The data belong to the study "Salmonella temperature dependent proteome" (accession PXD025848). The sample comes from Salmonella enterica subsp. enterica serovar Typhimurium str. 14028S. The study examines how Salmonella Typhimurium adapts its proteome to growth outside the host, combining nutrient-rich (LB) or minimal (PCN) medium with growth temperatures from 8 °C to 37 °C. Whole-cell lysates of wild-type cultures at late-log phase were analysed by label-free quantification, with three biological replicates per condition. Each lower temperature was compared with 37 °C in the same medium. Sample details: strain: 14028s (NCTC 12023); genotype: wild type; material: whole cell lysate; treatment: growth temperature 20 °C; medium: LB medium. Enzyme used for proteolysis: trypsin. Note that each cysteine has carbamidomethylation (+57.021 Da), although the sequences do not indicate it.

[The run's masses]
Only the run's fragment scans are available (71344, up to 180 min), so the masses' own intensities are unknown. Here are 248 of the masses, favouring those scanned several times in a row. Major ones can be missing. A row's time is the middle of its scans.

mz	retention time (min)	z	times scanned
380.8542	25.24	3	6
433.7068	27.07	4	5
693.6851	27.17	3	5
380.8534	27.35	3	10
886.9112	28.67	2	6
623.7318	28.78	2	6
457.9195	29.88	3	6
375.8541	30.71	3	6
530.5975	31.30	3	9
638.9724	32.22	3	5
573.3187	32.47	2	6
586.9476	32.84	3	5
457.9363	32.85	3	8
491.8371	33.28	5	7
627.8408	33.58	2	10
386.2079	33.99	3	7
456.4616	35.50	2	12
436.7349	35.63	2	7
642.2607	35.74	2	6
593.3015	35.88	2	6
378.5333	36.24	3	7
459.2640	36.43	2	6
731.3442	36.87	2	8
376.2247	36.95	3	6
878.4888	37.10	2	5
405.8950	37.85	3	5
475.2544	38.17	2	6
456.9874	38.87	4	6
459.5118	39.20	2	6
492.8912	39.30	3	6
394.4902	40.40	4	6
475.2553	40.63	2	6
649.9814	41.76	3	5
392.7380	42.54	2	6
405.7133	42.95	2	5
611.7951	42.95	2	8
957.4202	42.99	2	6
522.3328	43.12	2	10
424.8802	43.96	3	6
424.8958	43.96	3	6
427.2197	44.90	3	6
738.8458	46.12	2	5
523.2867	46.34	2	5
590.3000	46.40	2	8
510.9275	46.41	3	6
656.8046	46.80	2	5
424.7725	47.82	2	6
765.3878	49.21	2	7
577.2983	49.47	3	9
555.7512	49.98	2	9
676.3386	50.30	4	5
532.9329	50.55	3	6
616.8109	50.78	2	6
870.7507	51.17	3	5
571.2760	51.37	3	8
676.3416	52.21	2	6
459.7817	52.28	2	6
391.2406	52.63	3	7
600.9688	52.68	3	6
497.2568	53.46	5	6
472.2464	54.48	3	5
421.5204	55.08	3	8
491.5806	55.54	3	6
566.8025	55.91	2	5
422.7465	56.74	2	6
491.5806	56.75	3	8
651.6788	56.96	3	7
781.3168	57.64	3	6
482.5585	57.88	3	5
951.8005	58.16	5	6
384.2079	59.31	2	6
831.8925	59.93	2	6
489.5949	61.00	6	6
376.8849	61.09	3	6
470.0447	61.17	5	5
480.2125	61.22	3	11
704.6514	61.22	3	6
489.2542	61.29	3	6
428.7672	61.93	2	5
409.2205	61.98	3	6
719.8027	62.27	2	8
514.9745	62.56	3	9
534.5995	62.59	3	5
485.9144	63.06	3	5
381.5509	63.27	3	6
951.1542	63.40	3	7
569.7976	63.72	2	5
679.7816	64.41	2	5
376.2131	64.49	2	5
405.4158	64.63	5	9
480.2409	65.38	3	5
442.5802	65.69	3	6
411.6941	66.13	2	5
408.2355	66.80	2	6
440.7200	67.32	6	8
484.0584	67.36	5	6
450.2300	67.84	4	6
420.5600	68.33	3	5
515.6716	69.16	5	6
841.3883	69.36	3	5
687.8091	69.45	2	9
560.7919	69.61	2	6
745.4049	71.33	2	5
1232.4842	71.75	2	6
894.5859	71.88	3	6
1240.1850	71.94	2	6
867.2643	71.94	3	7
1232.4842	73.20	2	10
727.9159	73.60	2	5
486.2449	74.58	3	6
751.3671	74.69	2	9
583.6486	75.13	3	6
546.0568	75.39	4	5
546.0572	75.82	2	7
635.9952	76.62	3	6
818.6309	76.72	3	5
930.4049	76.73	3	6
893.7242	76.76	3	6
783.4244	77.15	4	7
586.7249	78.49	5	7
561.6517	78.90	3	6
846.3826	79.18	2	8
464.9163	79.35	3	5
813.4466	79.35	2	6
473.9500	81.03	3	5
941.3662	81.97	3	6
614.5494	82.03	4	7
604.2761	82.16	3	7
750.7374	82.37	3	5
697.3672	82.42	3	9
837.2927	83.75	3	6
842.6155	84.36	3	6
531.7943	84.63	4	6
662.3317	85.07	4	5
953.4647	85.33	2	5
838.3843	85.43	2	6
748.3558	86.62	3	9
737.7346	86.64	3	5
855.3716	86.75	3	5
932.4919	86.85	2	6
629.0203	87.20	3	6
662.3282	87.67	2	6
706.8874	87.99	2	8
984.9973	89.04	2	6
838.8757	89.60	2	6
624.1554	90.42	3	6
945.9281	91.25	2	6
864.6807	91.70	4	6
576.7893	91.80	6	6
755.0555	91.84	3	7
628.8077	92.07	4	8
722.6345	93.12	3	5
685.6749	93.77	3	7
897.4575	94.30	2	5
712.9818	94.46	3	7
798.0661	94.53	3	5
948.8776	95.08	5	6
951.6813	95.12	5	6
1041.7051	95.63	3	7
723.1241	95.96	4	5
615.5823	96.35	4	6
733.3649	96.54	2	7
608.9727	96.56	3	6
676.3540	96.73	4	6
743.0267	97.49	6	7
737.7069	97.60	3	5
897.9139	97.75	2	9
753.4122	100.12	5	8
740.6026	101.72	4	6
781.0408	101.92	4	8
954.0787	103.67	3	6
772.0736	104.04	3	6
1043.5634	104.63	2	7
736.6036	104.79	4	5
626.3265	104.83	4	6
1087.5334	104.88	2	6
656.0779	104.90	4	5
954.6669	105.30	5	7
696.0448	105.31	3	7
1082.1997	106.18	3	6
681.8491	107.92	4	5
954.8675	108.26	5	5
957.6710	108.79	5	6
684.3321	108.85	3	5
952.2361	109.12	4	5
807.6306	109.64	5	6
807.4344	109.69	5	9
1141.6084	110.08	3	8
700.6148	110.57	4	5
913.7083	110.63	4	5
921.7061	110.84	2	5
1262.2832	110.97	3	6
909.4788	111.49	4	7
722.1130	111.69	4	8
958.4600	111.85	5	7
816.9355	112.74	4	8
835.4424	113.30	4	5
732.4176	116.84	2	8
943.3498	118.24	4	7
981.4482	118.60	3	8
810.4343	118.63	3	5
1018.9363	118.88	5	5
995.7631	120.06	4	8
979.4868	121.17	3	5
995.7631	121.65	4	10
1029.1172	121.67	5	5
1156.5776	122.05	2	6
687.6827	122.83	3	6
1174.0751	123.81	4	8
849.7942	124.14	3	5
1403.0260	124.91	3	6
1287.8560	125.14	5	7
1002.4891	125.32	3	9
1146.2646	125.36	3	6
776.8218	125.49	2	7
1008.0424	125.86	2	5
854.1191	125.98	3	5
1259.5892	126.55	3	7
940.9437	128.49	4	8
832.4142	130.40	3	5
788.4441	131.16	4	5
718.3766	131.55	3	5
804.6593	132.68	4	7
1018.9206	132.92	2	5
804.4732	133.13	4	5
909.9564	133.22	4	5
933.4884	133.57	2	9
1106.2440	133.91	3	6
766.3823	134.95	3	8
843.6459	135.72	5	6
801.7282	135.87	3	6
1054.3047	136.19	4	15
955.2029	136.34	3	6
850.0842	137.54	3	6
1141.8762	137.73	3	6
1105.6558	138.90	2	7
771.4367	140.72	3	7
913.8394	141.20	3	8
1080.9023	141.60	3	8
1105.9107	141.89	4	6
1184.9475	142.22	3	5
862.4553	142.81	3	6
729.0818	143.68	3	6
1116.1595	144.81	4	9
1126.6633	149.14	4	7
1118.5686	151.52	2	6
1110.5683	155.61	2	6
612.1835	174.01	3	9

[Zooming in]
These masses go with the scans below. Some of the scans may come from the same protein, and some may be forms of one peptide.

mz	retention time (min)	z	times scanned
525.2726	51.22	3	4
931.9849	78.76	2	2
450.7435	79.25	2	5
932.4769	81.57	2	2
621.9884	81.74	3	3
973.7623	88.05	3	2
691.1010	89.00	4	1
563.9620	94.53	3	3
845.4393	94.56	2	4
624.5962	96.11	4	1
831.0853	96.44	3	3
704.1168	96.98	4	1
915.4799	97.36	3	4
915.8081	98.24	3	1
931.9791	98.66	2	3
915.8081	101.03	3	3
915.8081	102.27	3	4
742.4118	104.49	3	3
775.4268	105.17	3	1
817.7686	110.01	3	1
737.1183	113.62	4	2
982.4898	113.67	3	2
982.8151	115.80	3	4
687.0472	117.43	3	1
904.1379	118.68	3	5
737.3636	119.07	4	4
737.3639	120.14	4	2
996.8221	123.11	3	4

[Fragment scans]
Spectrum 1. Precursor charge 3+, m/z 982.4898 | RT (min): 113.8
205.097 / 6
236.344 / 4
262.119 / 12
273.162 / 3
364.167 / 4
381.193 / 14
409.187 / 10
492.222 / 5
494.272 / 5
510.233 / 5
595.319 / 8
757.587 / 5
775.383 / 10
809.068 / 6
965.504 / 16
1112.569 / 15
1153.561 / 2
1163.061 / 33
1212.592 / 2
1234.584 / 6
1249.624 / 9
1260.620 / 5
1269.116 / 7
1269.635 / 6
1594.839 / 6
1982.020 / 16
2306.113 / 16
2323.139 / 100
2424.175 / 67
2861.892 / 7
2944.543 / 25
Match: GFGFITPEDGSKDVFVHFSAIQTNGFK, probability 90%
Assignments: y21 2323.139; y22 2424.175; y18 1982.020; y9 965.504; y21-NH3 2306.113; y10 1112.569; a4 381.193; b3 262.119; b4 409.187; y11 1249.624; y23^2 1269.116; y14 1594.839; b2 205.097; y23-NH3^2 1260.620; y21-NH3^2 1153.561; y22^2 1212.592

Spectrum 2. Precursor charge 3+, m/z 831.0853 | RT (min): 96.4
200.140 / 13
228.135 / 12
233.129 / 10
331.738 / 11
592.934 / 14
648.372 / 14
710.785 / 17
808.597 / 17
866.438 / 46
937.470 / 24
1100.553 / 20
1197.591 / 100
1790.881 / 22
Match: GHIINIGSTAGSWPYAGGNVYGATK, probability 60%; alternatively something unlisted, probability 40%
Assignments: y12 1197.591; y9 866.438; y10 937.470; y11 1100.553; b6 648.372; int. IN-CO 200.140; int. IN 228.135

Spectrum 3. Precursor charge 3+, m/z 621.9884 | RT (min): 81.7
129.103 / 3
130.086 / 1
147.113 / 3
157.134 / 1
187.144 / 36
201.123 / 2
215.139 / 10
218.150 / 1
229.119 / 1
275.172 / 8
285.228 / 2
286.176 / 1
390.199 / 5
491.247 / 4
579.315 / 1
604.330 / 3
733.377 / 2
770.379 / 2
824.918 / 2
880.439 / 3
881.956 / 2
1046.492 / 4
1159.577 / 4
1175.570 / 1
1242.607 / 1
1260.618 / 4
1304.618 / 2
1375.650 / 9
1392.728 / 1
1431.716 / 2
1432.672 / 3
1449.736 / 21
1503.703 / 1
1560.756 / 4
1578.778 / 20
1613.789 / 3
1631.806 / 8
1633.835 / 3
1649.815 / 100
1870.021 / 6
Match: TLAEGQRVEFEITN(deam)GAK, probability 99%
Assignments: y15 1649.815; a2 187.144; y13 1449.736; y14 1578.778; b2 215.139; y3 275.172; y15-H2O 1631.806; y4 390.199; y5 491.247; y14-H2O 1560.756; b11 1260.618; y1 147.113; y8 880.439; y6 604.330; y1-H2O 129.103; y2-NH3 201.123; y13-H2O 1431.716; y16^2 881.956; y7 733.377; y2 218.150; y1-NH3 130.086; b3 286.176; b11-H2O 1242.607; int. VE 229.119

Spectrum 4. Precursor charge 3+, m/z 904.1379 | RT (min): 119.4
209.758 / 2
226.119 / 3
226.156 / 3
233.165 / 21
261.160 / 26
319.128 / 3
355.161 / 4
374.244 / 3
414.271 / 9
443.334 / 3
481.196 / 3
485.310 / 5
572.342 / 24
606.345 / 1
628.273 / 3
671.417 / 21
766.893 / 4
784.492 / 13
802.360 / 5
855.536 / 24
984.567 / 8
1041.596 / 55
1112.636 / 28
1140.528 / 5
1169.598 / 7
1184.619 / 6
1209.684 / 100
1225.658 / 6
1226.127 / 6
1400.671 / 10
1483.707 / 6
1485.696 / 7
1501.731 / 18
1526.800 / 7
Match: LFIENFEKYTDTPAGEALVSAGPKL, probability 99%
Assignments: y13 1209.684; y11 1041.596; y12 1112.636; b2 261.160; y6 572.342; y9 855.536; a2 233.165; y7 671.417; b12 1501.731; y8 784.492; b11 1400.671; y4 414.271; y10 984.567; y16 1526.800; b12-H2O 1483.707; b23^2 1226.127; b9 1184.619; y5 485.310; int. PAGE 355.161; b3 374.244; int. PK 226.156; int. PAG 226.119; int. YTDT 481.196

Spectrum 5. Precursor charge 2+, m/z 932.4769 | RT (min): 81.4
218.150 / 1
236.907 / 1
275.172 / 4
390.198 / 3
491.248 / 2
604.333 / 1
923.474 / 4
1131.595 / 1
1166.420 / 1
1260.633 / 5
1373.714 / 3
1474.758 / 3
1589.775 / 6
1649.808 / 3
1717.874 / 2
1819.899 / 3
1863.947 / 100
Same neutral mass as scan 3, at another charge and at about the same time. Shared peaks include scan 3's b11, y2, y3, y4, y5, y6 and y15.
Match: TLAEGQRVEFEITN(deam)GAK, probability 90%
Assignments: prec 1863.947; b14 1589.775; b11 1260.633; y3 275.172; prec-H2O^2 923.474; b12 1373.714; y15 1649.808; y4 390.198; b13 1474.758; y5 491.248; y2 218.150; b10 1131.595; y6 604.333

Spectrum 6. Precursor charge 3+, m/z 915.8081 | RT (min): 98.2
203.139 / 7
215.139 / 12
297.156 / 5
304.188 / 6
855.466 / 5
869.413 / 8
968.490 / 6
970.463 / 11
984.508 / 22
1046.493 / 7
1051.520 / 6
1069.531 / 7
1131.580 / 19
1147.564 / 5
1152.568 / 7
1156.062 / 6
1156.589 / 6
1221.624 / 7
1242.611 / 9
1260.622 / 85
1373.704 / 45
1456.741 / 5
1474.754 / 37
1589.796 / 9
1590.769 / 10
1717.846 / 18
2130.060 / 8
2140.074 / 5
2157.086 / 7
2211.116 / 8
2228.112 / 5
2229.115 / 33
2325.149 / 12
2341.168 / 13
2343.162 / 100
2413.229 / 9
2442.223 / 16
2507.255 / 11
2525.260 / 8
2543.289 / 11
Against scan 5, the neutral mass is about 881.46 Da heavier. Shared peaks include that scan's b10, b11, b12, b13 and b14.
Match: TLAEGQRVEFEITN(deam)GAKGPSAANVTAL, probability 95%
Assignments: b23 2343.162; b11 1260.622; b12 1373.704; b13 1474.754; b22 2229.115; b9 984.508; b10 1131.580; b16 1717.846; b24 2442.223; b23-H2O 2325.149; b2 215.139; b25 2543.289; b14 1589.796; b11-H2O 1242.611; b25-H2O 2525.260; b22-H2O 2211.116; b24^2 1221.624; y2 203.139; y3 304.188; b8 855.466; b13-H2O 1456.741; b21-H2O 2140.074

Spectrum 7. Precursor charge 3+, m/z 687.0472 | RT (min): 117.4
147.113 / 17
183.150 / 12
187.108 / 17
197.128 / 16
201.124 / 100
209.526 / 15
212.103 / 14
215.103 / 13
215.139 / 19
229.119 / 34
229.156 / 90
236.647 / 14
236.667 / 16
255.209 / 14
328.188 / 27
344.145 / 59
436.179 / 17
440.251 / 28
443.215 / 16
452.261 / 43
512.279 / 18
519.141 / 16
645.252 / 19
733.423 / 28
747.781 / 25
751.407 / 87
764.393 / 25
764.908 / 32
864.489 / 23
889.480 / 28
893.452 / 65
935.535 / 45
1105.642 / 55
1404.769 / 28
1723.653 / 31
Match: DIDVLVNNAGLALGLEPAHK, probability 99%
Assignments: a2 201.124; y7 751.407; b3 344.145; y11 1105.642; y9 935.535; y4 452.261; b2 229.119; y14 1404.769; int. IDV 328.188; y8 864.489; y1 147.113; int. DV-CO 187.108; b4 443.215; int. DV 215.103

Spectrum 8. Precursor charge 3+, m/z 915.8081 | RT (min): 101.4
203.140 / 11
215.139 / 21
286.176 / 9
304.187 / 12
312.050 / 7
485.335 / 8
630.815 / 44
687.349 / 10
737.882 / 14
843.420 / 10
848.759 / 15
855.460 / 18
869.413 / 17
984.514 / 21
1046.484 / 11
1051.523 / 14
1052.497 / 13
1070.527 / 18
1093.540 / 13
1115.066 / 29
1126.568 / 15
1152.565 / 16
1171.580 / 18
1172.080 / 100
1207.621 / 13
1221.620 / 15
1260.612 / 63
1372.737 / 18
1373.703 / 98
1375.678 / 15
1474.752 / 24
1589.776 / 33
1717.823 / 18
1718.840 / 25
The same precursor as scan 6, but 3 min later. Recurring here: that scan's b11, b12, b13, b14, b16, b24^2, y2 and y3.
Match: TLAEGQRVEFEITN(deam)GAKGPSAANVTAL, probability 95%
Assignments: b23^2 1172.080; b12 1373.703; b11 1260.612; b11^2 630.815; b14 1589.776; b22^2 1115.066; b16 13C 1718.840; b13 1474.752; b9 984.514; b2 215.139; b16 1717.823; b8 855.460; b21-H2O^2 1070.527; b24^2 1221.620; b13^2 737.882; y3 304.187; y2 203.140; b12^2 687.349; b3 286.176

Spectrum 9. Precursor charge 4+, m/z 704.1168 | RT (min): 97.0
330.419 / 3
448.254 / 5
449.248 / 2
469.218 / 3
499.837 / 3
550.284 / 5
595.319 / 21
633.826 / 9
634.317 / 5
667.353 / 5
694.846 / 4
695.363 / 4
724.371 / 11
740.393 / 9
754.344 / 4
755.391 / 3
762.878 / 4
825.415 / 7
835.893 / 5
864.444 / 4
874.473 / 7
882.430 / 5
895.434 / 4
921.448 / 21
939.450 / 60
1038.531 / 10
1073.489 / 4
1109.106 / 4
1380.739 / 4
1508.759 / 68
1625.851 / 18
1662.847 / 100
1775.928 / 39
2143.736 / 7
Match: TDLHGTAVRVTDIEPGLVGGTEFSSVR, probability 90%
Assignments: b16 1662.847; b14 1508.759; y9 939.450; b17 1775.928; y5 595.319; y9-H2O 921.448; y6 724.371; y10 1038.531; b12^2 633.826; b22^3 740.393; y7 825.415; y4 448.254; y8 882.430

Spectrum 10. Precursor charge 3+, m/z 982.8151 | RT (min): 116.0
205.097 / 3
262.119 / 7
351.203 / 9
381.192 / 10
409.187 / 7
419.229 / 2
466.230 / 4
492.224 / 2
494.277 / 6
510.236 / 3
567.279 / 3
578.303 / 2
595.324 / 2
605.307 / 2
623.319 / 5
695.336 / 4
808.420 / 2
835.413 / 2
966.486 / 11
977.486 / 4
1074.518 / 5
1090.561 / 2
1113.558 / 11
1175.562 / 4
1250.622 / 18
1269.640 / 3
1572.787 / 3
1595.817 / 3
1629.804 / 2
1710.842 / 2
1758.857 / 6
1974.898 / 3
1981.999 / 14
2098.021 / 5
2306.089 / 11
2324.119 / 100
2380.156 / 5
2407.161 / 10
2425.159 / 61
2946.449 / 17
Relative to scan 1, the neutral mass is about 0.98 Da heavier. Recurring here: scan 1's b2, b3 and b4. Moved by the same mass: scan 1's y9 to 966.486, y10 to 1113.558, y11 to 1250.622, y14 to 1595.817, y21 to 2324.119.
Match: GFGFITPEDGSKDVFVHFSAIQTN(deam)GFK, probability 99%
Assignments: y21 2324.119; y22 2425.159; y11 1250.622; prec 2946.449; y10 1113.558; y9 966.486; a4 381.192; y22-H2O 2407.161; y3 351.203; b3 262.119; b4 409.187; y19 2098.021; b6 623.319; b22 2380.156; y6 695.336; y4 466.230; y23^2 1269.640; b2 205.097; y14 1595.817; y5 567.279; a6 595.324; y7 808.420; y15 1710.842; b6-H2O 605.307; int. GFIT 419.229

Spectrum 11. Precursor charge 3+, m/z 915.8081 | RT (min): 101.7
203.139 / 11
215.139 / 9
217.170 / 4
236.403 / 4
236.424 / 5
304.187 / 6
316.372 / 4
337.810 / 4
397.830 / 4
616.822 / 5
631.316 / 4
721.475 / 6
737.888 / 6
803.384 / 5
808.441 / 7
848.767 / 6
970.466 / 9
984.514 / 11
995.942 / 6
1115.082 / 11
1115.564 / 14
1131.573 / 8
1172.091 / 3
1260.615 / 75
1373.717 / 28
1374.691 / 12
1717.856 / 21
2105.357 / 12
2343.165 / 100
Same precursor as scan 6, but 3 min later. Shared peaks include scan 6's b9, b10, b11, b12, b16, b23, y2 and y3.
Match: TLAEGQRVEFEITN(deam)GAKGPSAANVTAL, probability 80%; alternatively something unlisted, probability 20%
Assignments: b23 2343.165; b11 1260.615; b12 1373.717; b16 1717.856; b22^2 1115.082; b9 984.514; y2 203.139; b2 215.139; b10 1131.573; b13^2 737.888; y3 304.187; b23^2 1172.091

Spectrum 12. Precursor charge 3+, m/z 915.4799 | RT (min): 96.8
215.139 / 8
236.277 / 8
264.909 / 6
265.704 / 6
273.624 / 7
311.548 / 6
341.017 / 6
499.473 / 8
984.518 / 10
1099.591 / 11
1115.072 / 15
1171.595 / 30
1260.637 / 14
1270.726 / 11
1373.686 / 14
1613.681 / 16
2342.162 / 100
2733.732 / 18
Against scan 6, this peptide measures about 0.98 Da lighter. The peaks in common include that scan's b2, b9, b11 and b12. Moved by the same mass: scan 6's b23 to 2342.162.
Match: TLAEGQRVEFEITNGAKGPSAANVTAL, probability 60%; alternatively something unlisted, probability 40%
Assignments: b23 2342.162; b23^2 1171.595; b12 1373.686; b11 1260.637; y12 1099.591; b9 984.518; b2 215.139

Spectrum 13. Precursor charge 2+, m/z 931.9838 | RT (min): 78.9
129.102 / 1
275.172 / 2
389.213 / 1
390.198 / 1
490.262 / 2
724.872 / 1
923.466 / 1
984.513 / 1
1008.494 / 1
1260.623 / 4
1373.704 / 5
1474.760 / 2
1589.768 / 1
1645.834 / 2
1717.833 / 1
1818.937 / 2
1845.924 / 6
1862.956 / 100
Compared with scan 5, this peptide measures about 0.99 Da lighter. Recurring here: scan 5's b11, b12, b13 and y3. Moved by the same mass: scan 5's y4 to 389.213, y5 to 490.262.
Match: TLAEGQRVEFEITNGAK, probability 99%
Assignments: prec 1862.956; b12 1373.704; b11 1260.623; b13 1474.760; b15 1645.834; y5 490.262; y3 275.172; prec-NH3^2 923.466; b9 984.513; y4 389.213; y9 1008.494; y1-H2O 129.102; y13^2 724.872

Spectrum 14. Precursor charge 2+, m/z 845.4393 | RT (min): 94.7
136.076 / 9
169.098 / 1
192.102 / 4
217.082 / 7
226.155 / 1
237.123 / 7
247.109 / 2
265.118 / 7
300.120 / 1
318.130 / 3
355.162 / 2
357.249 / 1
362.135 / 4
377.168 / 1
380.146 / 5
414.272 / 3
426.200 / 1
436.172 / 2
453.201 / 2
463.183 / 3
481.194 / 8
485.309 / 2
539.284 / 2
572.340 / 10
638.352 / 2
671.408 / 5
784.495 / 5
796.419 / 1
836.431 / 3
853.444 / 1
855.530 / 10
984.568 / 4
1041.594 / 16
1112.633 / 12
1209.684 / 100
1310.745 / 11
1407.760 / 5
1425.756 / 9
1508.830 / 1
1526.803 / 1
Relative to scan 4, this peptide measures about 1020.53 Da lighter. Recurring here: scan 4's y7, y8, y9, y10, y11, y12, y13 and y16. Shifted by that mass: that scan's b11 to 380.146 (b3 here), b12 to 481.194 (b4 here).
Match: YTDTPAGEALVSAGPKL, probability 99%
Assignments: y13 1209.684; y11 1041.594; y12 1112.633; y9 855.530; y6 572.340; imm. Y 136.076; y15 1425.756; b4 481.194; b2 265.118; a2 237.123; int. TD 217.082; y7 671.408; b3 380.146; y8 784.495; y15-H2O 1407.760; b3-H2O 362.135; y10 984.568; y4 414.272; int. TDT 318.130; b4-H2O 463.183; prec-H2O^2 836.431; int. PAGEAL 539.284; int. PAGE 355.162; y5 485.309; b2-H2O 247.109; a4 453.201; int. TDT-H2O 300.120; int. PK 226.155; y3 357.249; int. PA 169.098; y16 1526.803; int. PAGEA 426.200

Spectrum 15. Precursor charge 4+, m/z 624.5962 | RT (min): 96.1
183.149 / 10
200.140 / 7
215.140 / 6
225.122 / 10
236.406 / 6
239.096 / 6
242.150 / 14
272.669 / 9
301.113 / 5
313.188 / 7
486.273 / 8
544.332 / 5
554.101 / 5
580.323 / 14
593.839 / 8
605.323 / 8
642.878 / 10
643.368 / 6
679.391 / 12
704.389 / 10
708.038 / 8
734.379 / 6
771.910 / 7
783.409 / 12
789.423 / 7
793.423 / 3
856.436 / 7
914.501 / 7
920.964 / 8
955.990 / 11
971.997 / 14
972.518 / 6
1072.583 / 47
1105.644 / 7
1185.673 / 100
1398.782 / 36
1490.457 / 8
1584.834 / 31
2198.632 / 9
Match: LQALKDELGENVLTAQLDVRNR, probability 90%
Assignments: y10 1185.673; y9 1072.583; y12 1398.782; y14 1584.834; b2 242.150; y11^2 642.878; b2-NH3 225.122; y4^2 272.669; y8^2 486.273; b3 313.188; int. LT 215.140; y4 544.332; int. GEN 301.113

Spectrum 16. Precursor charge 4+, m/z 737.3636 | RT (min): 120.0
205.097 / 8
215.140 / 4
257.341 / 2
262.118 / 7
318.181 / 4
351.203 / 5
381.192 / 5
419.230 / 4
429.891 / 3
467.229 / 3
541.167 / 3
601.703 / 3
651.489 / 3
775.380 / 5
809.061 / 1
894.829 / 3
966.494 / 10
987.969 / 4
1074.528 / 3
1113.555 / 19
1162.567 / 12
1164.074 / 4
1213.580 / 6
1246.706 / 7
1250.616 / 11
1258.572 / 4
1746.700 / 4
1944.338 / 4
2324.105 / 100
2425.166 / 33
The same neutral mass as scan 10, in a different charge state, but 4 min later. Shared peaks include that scan's b2, b3, y3, y9, y10, y11, y21 and y22.
Match: GFGFITPEDGSKDVFVHFSAIQTN(deam)GFK, probability 85%; alternatively something unlisted, probability 15%
Assignments: y21 2324.105; y22 2425.166; y10 1113.555; y21^2 1162.567; y11 1250.616; y9 966.494; b2 205.097; b3 262.118; y21^3 775.380; y3 351.203; int. GFIT 419.230; int. IT 215.140; int. GFI 318.181; y22^3 809.061

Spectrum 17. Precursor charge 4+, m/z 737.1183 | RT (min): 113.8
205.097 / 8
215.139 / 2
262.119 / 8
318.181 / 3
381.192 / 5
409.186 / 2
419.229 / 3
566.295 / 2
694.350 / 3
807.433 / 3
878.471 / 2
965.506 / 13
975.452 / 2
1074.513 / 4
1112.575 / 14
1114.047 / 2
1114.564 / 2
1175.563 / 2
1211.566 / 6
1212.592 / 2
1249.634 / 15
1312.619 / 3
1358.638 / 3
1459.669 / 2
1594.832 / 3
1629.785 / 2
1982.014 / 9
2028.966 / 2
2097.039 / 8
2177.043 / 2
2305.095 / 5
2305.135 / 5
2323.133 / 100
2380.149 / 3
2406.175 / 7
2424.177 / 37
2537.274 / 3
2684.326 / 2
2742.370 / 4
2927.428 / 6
Same neutral mass as scan 1, at another charge and at about the same time. Shared peaks include that scan's y9, y10, y11, y14, y18, y21, y22 and y22^2.
Match: GFGFITPEDGSKDVFVHFSAIQTNGFK, probability 99%
Assignments: y21 2323.133; y22 2424.177; y11 1249.634; y10 1112.575; y9 965.506; y18 1982.014; y19 2097.039; b2 205.097; b3 262.119; y22-H2O 2406.175; y21-H2O 2305.135; a4 381.192; int. GFIT 419.229; y14 1594.832; int. GFI 318.181; y7 807.433; b22 2380.149; y6 694.350; y23 2537.274; int. IT 215.139; y5 566.295; y8 878.471; y24 2684.326; y22^2 1212.592; b4 409.186

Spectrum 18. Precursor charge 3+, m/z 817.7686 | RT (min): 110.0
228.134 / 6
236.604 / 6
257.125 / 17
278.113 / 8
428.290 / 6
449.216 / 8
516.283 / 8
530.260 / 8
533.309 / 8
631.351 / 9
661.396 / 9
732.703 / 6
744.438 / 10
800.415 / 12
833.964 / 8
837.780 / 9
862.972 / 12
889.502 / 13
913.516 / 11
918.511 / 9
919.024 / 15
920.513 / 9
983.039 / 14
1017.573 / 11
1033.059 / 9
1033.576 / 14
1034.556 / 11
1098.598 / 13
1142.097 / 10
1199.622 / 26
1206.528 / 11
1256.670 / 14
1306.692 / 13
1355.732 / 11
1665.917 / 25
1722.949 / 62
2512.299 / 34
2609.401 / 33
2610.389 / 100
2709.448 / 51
Match: GQAMVEIGPGLAALTEPVGERLDK, probability 90%
Assignments: y17 1722.949; y16 1665.917; b3 257.125; y11 1256.670; y19^2 983.039; y8 913.516; y18^2 918.511
Looks chimeric with: LGYNLVVLDSQNNPAKELANVQDLTVRGTK [z=4] - y6 661.396; y9 1017.573; y24 2610.389; y25 2709.448

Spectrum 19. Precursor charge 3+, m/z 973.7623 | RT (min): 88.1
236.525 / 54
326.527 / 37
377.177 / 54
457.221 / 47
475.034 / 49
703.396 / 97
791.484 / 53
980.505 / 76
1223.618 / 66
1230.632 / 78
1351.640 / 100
Match: GQSSQPCIQCCVYQDQNYSEGAVIK, probability 60%; alternatively something unlisted, probability 40%
Assignments: y12 1351.640; y7 703.396; y9 980.505

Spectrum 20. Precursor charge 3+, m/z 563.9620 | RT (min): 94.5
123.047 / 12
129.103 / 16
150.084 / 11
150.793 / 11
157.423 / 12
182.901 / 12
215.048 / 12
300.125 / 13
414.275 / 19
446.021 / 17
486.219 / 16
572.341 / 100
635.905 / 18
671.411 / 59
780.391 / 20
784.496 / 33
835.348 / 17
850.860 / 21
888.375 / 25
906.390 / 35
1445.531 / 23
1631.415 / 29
Same neutral mass as scan 14, in a different charge state and at about the same time. The peaks in common include scan 14's y4, y6, y7 and y8.
Match: YTDTPAGEALVSAGPKL, probability 90%
Assignments: y6 572.341; y7 671.411; b9 906.390; y8 784.496; b9-H2O 888.375; y4 414.275; b8 835.348

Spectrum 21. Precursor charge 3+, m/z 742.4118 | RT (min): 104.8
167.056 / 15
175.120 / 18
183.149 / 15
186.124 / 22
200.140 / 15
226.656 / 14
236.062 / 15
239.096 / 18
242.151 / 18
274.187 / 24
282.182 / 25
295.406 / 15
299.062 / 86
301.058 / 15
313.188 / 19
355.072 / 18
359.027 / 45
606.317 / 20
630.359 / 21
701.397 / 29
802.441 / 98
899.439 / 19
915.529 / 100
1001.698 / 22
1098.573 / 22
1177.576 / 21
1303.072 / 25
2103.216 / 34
Compared with scan 15, the neutral mass is about 270.14 Da lighter. The peaks in common include scan 15's b2 and b3. Shifted by that mass: that scan's y4 to 274.187 (y2 here), y9 to 802.441 (y7 here), y10 to 915.529 (y8 here).
Match: LQALKDELGENVLTAQLDVR, probability 90%
Assignments: y8 915.529; y7 802.441; y6 701.397; y2 274.187; y5 630.359; b11^2 606.317; b3 313.188; b2 242.151; y1 175.120

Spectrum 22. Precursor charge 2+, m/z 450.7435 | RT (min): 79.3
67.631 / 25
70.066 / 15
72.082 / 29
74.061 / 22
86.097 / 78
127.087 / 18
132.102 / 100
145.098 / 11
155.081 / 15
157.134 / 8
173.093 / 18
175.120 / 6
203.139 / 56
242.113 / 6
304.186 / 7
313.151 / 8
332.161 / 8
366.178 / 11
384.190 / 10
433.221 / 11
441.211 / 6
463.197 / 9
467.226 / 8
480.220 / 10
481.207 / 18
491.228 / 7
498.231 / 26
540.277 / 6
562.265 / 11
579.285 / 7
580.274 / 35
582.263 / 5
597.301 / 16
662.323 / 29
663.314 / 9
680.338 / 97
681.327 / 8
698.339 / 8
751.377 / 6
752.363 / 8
Relative to scan 6, the neutral mass is about 1844.93 Da lighter. The peaks in common include that scan's y2 and y3. Shifted by that mass: scan 6's b22 to 384.190 (b5 here), b23 to 498.231 (b6 here), b24 to 597.301 (b7 here).
Match: GPSAANVTAL, probability 99%
Assignments: y1 132.102; b8-H2O 680.338; imm. L/I 86.097; y2 203.139; b7-NH3 580.274; imm. V 72.082; b6 498.231; imm. T 74.061; int. TA 173.093; b6-NH3 481.207; a2 127.087; b7 597.301; imm. P 70.066; b2 155.081; int. TA-CO 145.098; b5-H2O 366.178; b5 384.190; b6-H2O 480.220; b8-NH3 681.327; b8 698.339; b9-NH3 752.363; b4 313.151; b7-H2O 579.285; y3 304.186; int. PSAAN 441.211; b9-H2O 751.377; b3 242.113; int. PSAANV 540.277

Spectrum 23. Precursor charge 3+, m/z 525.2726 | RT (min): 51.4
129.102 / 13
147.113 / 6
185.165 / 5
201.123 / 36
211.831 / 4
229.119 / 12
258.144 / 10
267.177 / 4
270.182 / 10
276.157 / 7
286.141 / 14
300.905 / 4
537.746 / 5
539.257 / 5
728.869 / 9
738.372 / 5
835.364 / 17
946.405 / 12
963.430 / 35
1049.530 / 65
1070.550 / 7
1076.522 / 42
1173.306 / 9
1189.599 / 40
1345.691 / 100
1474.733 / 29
Match: VEGVLLQCQRDEK, probability 99%
Assignments: y11 1345.691; y8 1076.522; y9 1189.599; a2 201.123; y7 963.430; y12 1474.733; y6 835.364; b3 286.141; y1-H2O 129.102; b2 229.119; y7-NH3 946.405; int. GVL 270.182; a3 258.144; y12-H2O^2 728.869; y2 276.157; y1 147.113

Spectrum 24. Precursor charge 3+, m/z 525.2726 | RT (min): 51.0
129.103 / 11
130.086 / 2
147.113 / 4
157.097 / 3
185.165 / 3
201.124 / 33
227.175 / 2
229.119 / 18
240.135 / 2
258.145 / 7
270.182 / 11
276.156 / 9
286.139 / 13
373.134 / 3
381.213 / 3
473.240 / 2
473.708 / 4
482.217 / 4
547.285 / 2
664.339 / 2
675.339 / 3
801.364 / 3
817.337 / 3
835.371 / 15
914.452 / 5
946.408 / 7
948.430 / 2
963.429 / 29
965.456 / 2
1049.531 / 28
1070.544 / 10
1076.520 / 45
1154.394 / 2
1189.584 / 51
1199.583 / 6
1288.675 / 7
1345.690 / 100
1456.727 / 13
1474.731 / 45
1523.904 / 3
Same precursor as scan 23 and at about the same time. The peaks in common include scan 23's y1, y2, y6, y7, y8, y9, y11 and y12.
Match: VEGVLLQCQRDEK, probability 99%
Assignments: y11 1345.690; y9 1189.584; y12 1474.731; y8 1076.520; a2 201.124; y7 963.429; b2 229.119; y6 835.371; y12-H2O 1456.727; b3 286.139; y1-H2O 129.103; int. GVL 270.182; y2 276.156; a3 258.145; y10 1288.675; y7-NH3 946.408; y7^2 482.217; y1 147.113; y7-NH3^2 473.708; y5 675.339; int. GV 157.097; y4 547.285; int. LL 227.175; y11-H2O^2 664.339; y1-NH3 130.086

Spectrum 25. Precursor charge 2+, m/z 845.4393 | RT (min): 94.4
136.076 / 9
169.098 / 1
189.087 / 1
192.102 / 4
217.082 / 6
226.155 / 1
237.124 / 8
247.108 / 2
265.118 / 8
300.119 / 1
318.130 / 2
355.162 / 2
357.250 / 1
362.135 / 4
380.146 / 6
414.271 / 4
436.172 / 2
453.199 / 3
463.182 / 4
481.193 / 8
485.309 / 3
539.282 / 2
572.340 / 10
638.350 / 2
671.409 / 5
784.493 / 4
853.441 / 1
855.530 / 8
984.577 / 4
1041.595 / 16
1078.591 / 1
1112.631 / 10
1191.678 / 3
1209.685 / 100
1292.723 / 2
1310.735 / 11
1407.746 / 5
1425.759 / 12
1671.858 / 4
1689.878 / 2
Same precursor as scan 14 and at about the same time. Shared peaks include scan 14's y7, y8, y9, y10, y11, y12, y13 and y15.
Match: YTDTPAGEALVSAGPKL, probability 99%
Assignments: y13 1209.685; y11 1041.595; y15 1425.759; y14 1310.735; y6 572.340; y12 1112.631; imm. Y 136.076; y9 855.530; b4 481.193; a2 237.124; b2 265.118; b3 380.146; int. TD 217.082; y7 671.409; y15-H2O 1407.746; y8 784.493; b3-H2O 362.135; y10 984.577; b4-H2O 463.182; y4 414.271; y13-H2O 1191.678; y5 485.309; a4 453.199; int. TDT 318.130; y14-H2O 1292.723; b2-H2O 247.108; int. PAGE 355.162; prec 1689.878; int. PAGEAL 539.282; int. PK 226.155; y3 357.250; int. PA 169.098; int. TD-CO 189.087; int. TDT-H2O 300.119

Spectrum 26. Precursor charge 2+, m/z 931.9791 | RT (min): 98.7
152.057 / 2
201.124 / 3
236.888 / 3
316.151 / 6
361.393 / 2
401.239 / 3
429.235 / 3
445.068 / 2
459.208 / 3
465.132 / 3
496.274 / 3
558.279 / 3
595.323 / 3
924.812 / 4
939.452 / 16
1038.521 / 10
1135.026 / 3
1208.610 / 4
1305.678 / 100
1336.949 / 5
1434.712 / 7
Relative to scan 9, this peptide measures about 950.49 Da lighter. Shared peaks include scan 9's y5, y9 and y10. Shifted by that mass: that scan's b14 to 558.279 (b5 here).
Match: VTDIEPGLVGGTEFSSVR, probability 90%
Assignments: y13 1305.678; y9 939.452; y10 1038.521; y14 1434.712; b3 316.151; b5 558.279; b2 201.124; y5 595.323; int. TDIE 459.208; a4 401.239; b4 429.235

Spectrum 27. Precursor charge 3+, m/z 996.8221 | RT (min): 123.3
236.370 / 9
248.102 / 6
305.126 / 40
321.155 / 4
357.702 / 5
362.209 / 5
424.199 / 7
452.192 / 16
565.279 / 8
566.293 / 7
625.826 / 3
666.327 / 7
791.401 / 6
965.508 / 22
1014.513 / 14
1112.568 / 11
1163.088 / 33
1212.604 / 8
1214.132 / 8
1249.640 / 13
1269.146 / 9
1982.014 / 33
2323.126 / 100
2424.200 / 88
Match: (carb)-GFGFITPEDGSKDVFVHFSAIQTNGFK, probability 40%; alternatively something unlisted, probability 60%
Assignments: y21 2323.126; y22 2424.200; b3 305.126; y18 1982.014; y9 965.508; b4 452.192; y11 1249.640; y10 1112.568; y23^2 1269.146; y22^2 1212.604; b5 565.279; b6 666.327; a4 424.199; y5 566.293; b2 248.102; int. FIT 362.209

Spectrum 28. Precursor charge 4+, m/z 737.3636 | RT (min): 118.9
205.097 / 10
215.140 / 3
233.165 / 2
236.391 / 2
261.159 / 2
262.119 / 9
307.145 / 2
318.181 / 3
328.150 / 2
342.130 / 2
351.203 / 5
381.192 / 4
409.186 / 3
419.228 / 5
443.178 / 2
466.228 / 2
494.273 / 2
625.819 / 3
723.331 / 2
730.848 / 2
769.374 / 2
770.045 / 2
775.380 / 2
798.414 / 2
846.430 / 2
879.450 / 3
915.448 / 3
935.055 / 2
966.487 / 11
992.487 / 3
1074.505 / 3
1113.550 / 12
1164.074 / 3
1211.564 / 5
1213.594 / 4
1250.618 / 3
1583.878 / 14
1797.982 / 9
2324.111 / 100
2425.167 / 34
Same precursor as scan 16. Shared peaks include that scan's b3, y3, y9, y10, y11, y21, y21^3 and y22.
Match: GFGFITPEDGSKDVFVHFSAIQTN(deam)GFK, probability 90%
Assignments: y21 2324.111; y22 2425.167; y10 1113.550; y9 966.487; b2 205.097; b3 262.119; y3 351.203; int. GFIT 419.228; a4 381.192; y11 1250.618; b4 409.186; int. IT 215.140; y11^2 625.819; int. GFI 318.181; y8 879.450; y21^3 775.380; y14^2 798.414; int. FI 261.159; int. TPE 328.150; int. FI-CO 233.165; int. TPED 443.178; y4 466.228; int. PED 342.130

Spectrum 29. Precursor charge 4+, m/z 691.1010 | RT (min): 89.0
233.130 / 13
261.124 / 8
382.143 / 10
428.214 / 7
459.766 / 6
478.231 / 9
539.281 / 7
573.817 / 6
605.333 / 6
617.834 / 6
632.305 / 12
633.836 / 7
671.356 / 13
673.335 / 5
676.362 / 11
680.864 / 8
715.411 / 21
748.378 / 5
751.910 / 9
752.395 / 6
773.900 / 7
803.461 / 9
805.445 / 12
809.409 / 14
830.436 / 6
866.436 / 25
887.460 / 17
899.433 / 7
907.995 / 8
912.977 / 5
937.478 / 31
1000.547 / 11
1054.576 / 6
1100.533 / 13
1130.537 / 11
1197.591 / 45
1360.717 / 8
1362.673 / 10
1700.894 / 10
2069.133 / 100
Match: NRGHIINIGSTAGSWPYAGGNVYGATK, probability 90%
Assignments: y12 1197.591; y10 937.478; y9 866.436; y8 809.409; y11 1100.533; b7 805.445; b14-H2O^2 680.864; b14-H2O 1360.717; b15-H2O^2 773.900; y5 539.281; b8^2 459.766; b12^2 617.834; y7 752.395

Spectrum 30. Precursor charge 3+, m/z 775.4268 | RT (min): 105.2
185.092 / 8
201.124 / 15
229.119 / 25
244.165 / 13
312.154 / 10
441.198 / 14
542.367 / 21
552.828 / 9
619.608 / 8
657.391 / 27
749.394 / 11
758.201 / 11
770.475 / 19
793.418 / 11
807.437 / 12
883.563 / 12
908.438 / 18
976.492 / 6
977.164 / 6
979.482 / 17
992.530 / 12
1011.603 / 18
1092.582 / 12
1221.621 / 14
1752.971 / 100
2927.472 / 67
Match: IDITEPSVEETVQIIN(deam)GLKPK, probability 90%
Assignments: y16 1752.971; y6 657.391; b2 229.119; y5 542.367; y7 770.475; a2 201.124; y2 244.165; y8 883.563; int. PS 185.092

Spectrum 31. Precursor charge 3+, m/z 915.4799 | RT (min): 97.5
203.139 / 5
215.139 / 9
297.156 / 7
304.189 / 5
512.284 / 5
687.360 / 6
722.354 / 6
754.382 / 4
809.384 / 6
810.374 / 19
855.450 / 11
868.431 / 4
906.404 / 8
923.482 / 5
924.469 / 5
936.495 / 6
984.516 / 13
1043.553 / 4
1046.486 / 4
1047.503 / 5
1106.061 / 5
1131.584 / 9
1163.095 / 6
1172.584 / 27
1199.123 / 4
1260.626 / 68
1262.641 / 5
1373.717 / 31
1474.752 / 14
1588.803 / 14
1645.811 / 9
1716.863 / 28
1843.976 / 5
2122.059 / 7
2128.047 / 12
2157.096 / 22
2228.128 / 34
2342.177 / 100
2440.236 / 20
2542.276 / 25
Against scan 6, this peptide measures about 0.98 Da lighter. The peaks in common include scan 6's b2, b9, b10, b11, b12, b13, y2 and y3. Moved by the same mass: that scan's b14 to 1588.803, b16 to 1716.863, b22 to 2228.128, b23 to 2342.177, b25 to 2542.276.
Match: TLAEGQRVEFEITNGAKGPSAANVTAL, probability 99%
Assignments: b23 2342.177; b11 1260.626; b22 2228.128; b12 1373.717; b16 1716.863; b25 2542.276; b21 2157.096; b13 1474.752; b14 1588.803; b9 984.516; b10 1131.584; b2 215.139; b15 1645.811; b23-NH3^2 1163.095; b12^2 687.360; y19-H2O^2 936.495; b22-NH3^2 1106.061; b25-H2O^2 1262.641; y2 203.139; y3 304.189

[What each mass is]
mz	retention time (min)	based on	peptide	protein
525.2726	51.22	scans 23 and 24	VEGVLLQCQRDEK	Periplasmic protein (A0A0F6B0N0)
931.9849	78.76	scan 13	TLAEGQRVEFEITNGAK	cspE
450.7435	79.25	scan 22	GPSAANVTAL	cspE
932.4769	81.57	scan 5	TLAEGQRVEFEITN(deam)GAK	cspE
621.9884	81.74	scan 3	TLAEGQRVEFEITN(deam)GAK	cspE
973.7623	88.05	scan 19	GQSSQPCIQCCVYQDQNYSEGAVIK (uncertain)	Periplasmic protein (A0A0F6B0N0), if the peptide is right
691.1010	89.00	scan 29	NRGHIINIGSTAGSWPYAGGNVYGATK	ydfG
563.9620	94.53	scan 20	YTDTPAGEALVSAGPKL	pckA
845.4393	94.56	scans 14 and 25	YTDTPAGEALVSAGPKL	pckA
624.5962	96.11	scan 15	LQALKDELGENVLTAQLDVRNR	ydfG
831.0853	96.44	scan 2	GHIINIGSTAGSWPYAGGNVYGATK (uncertain)	ydfG, if the peptide is right
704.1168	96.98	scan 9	TDLHGTAVRVTDIEPGLVGGTEFSSVR	ydfG
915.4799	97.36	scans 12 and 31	TLAEGQRVEFEITNGAKGPSAANVTAL	cspE
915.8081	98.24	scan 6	TLAEGQRVEFEITN(deam)GAKGPSAANVTAL	cspE
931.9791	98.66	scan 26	VTDIEPGLVGGTEFSSVR	ydfG
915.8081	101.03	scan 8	TLAEGQRVEFEITN(deam)GAKGPSAANVTAL	cspE
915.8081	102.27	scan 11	TLAEGQRVEFEITN(deam)GAKGPSAANVTAL (uncertain)	cspE, if the peptide is right
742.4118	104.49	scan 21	LQALKDELGENVLTAQLDVR	ydfG
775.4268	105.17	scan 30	IDITEPSVEETVQIIN(deam)GLKPK	clpA
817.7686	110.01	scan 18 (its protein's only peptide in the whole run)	GQAMVEIGPGLAALTEPVGERLDK	rsmA (rests on one peptide)
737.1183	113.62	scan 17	GFGFITPEDGSKDVFVHFSAIQTNGFK	cspE
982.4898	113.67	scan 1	GFGFITPEDGSKDVFVHFSAIQTNGFK	cspE
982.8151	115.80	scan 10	GFGFITPEDGSKDVFVHFSAIQTN(deam)GFK	cspE
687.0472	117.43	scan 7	DIDVLVNNAGLALGLEPAHK	ydfG
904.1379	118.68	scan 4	LFIENFEKYTDTPAGEALVSAGPKL	pckA
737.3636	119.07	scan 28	GFGFITPEDGSKDVFVHFSAIQTN(deam)GFK	cspE
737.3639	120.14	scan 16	GFGFITPEDGSKDVFVHFSAIQTN(deam)GFK	cspE
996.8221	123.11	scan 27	(carb)-GFGFITPEDGSKDVFVHFSAIQTNGFK (only a guess)	cspE, if the peptide is right

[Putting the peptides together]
- Scans 1, 3, 5, 6, 8, 10, 13, 16, 17, 22, 28 and 31: 4 peptides of Cold shock protein CspE (cspE, A0A0F6AYC2). These scans cover residues 16-69 of its 69 residues. Scans 11, 12 and 27 may belong here too.
- Scans 4, 14, 20 and 25: 2 peptides of Phosphoenolpyruvate carboxykinase (ATP) (pckA, Q8Z216). These scans cover residues 515-539 of its 539 residues.
- Scans 7, 9, 15, 21, 26 and 29: 6 peptides of NADP-dependent 3-hydroxy acid dehydrogenase YdfG (ydfG, P69936). These scans cover residues 37-58, 74-93, 125-151 and 163-189 of its 248 residues. Scan 2 may belong here too.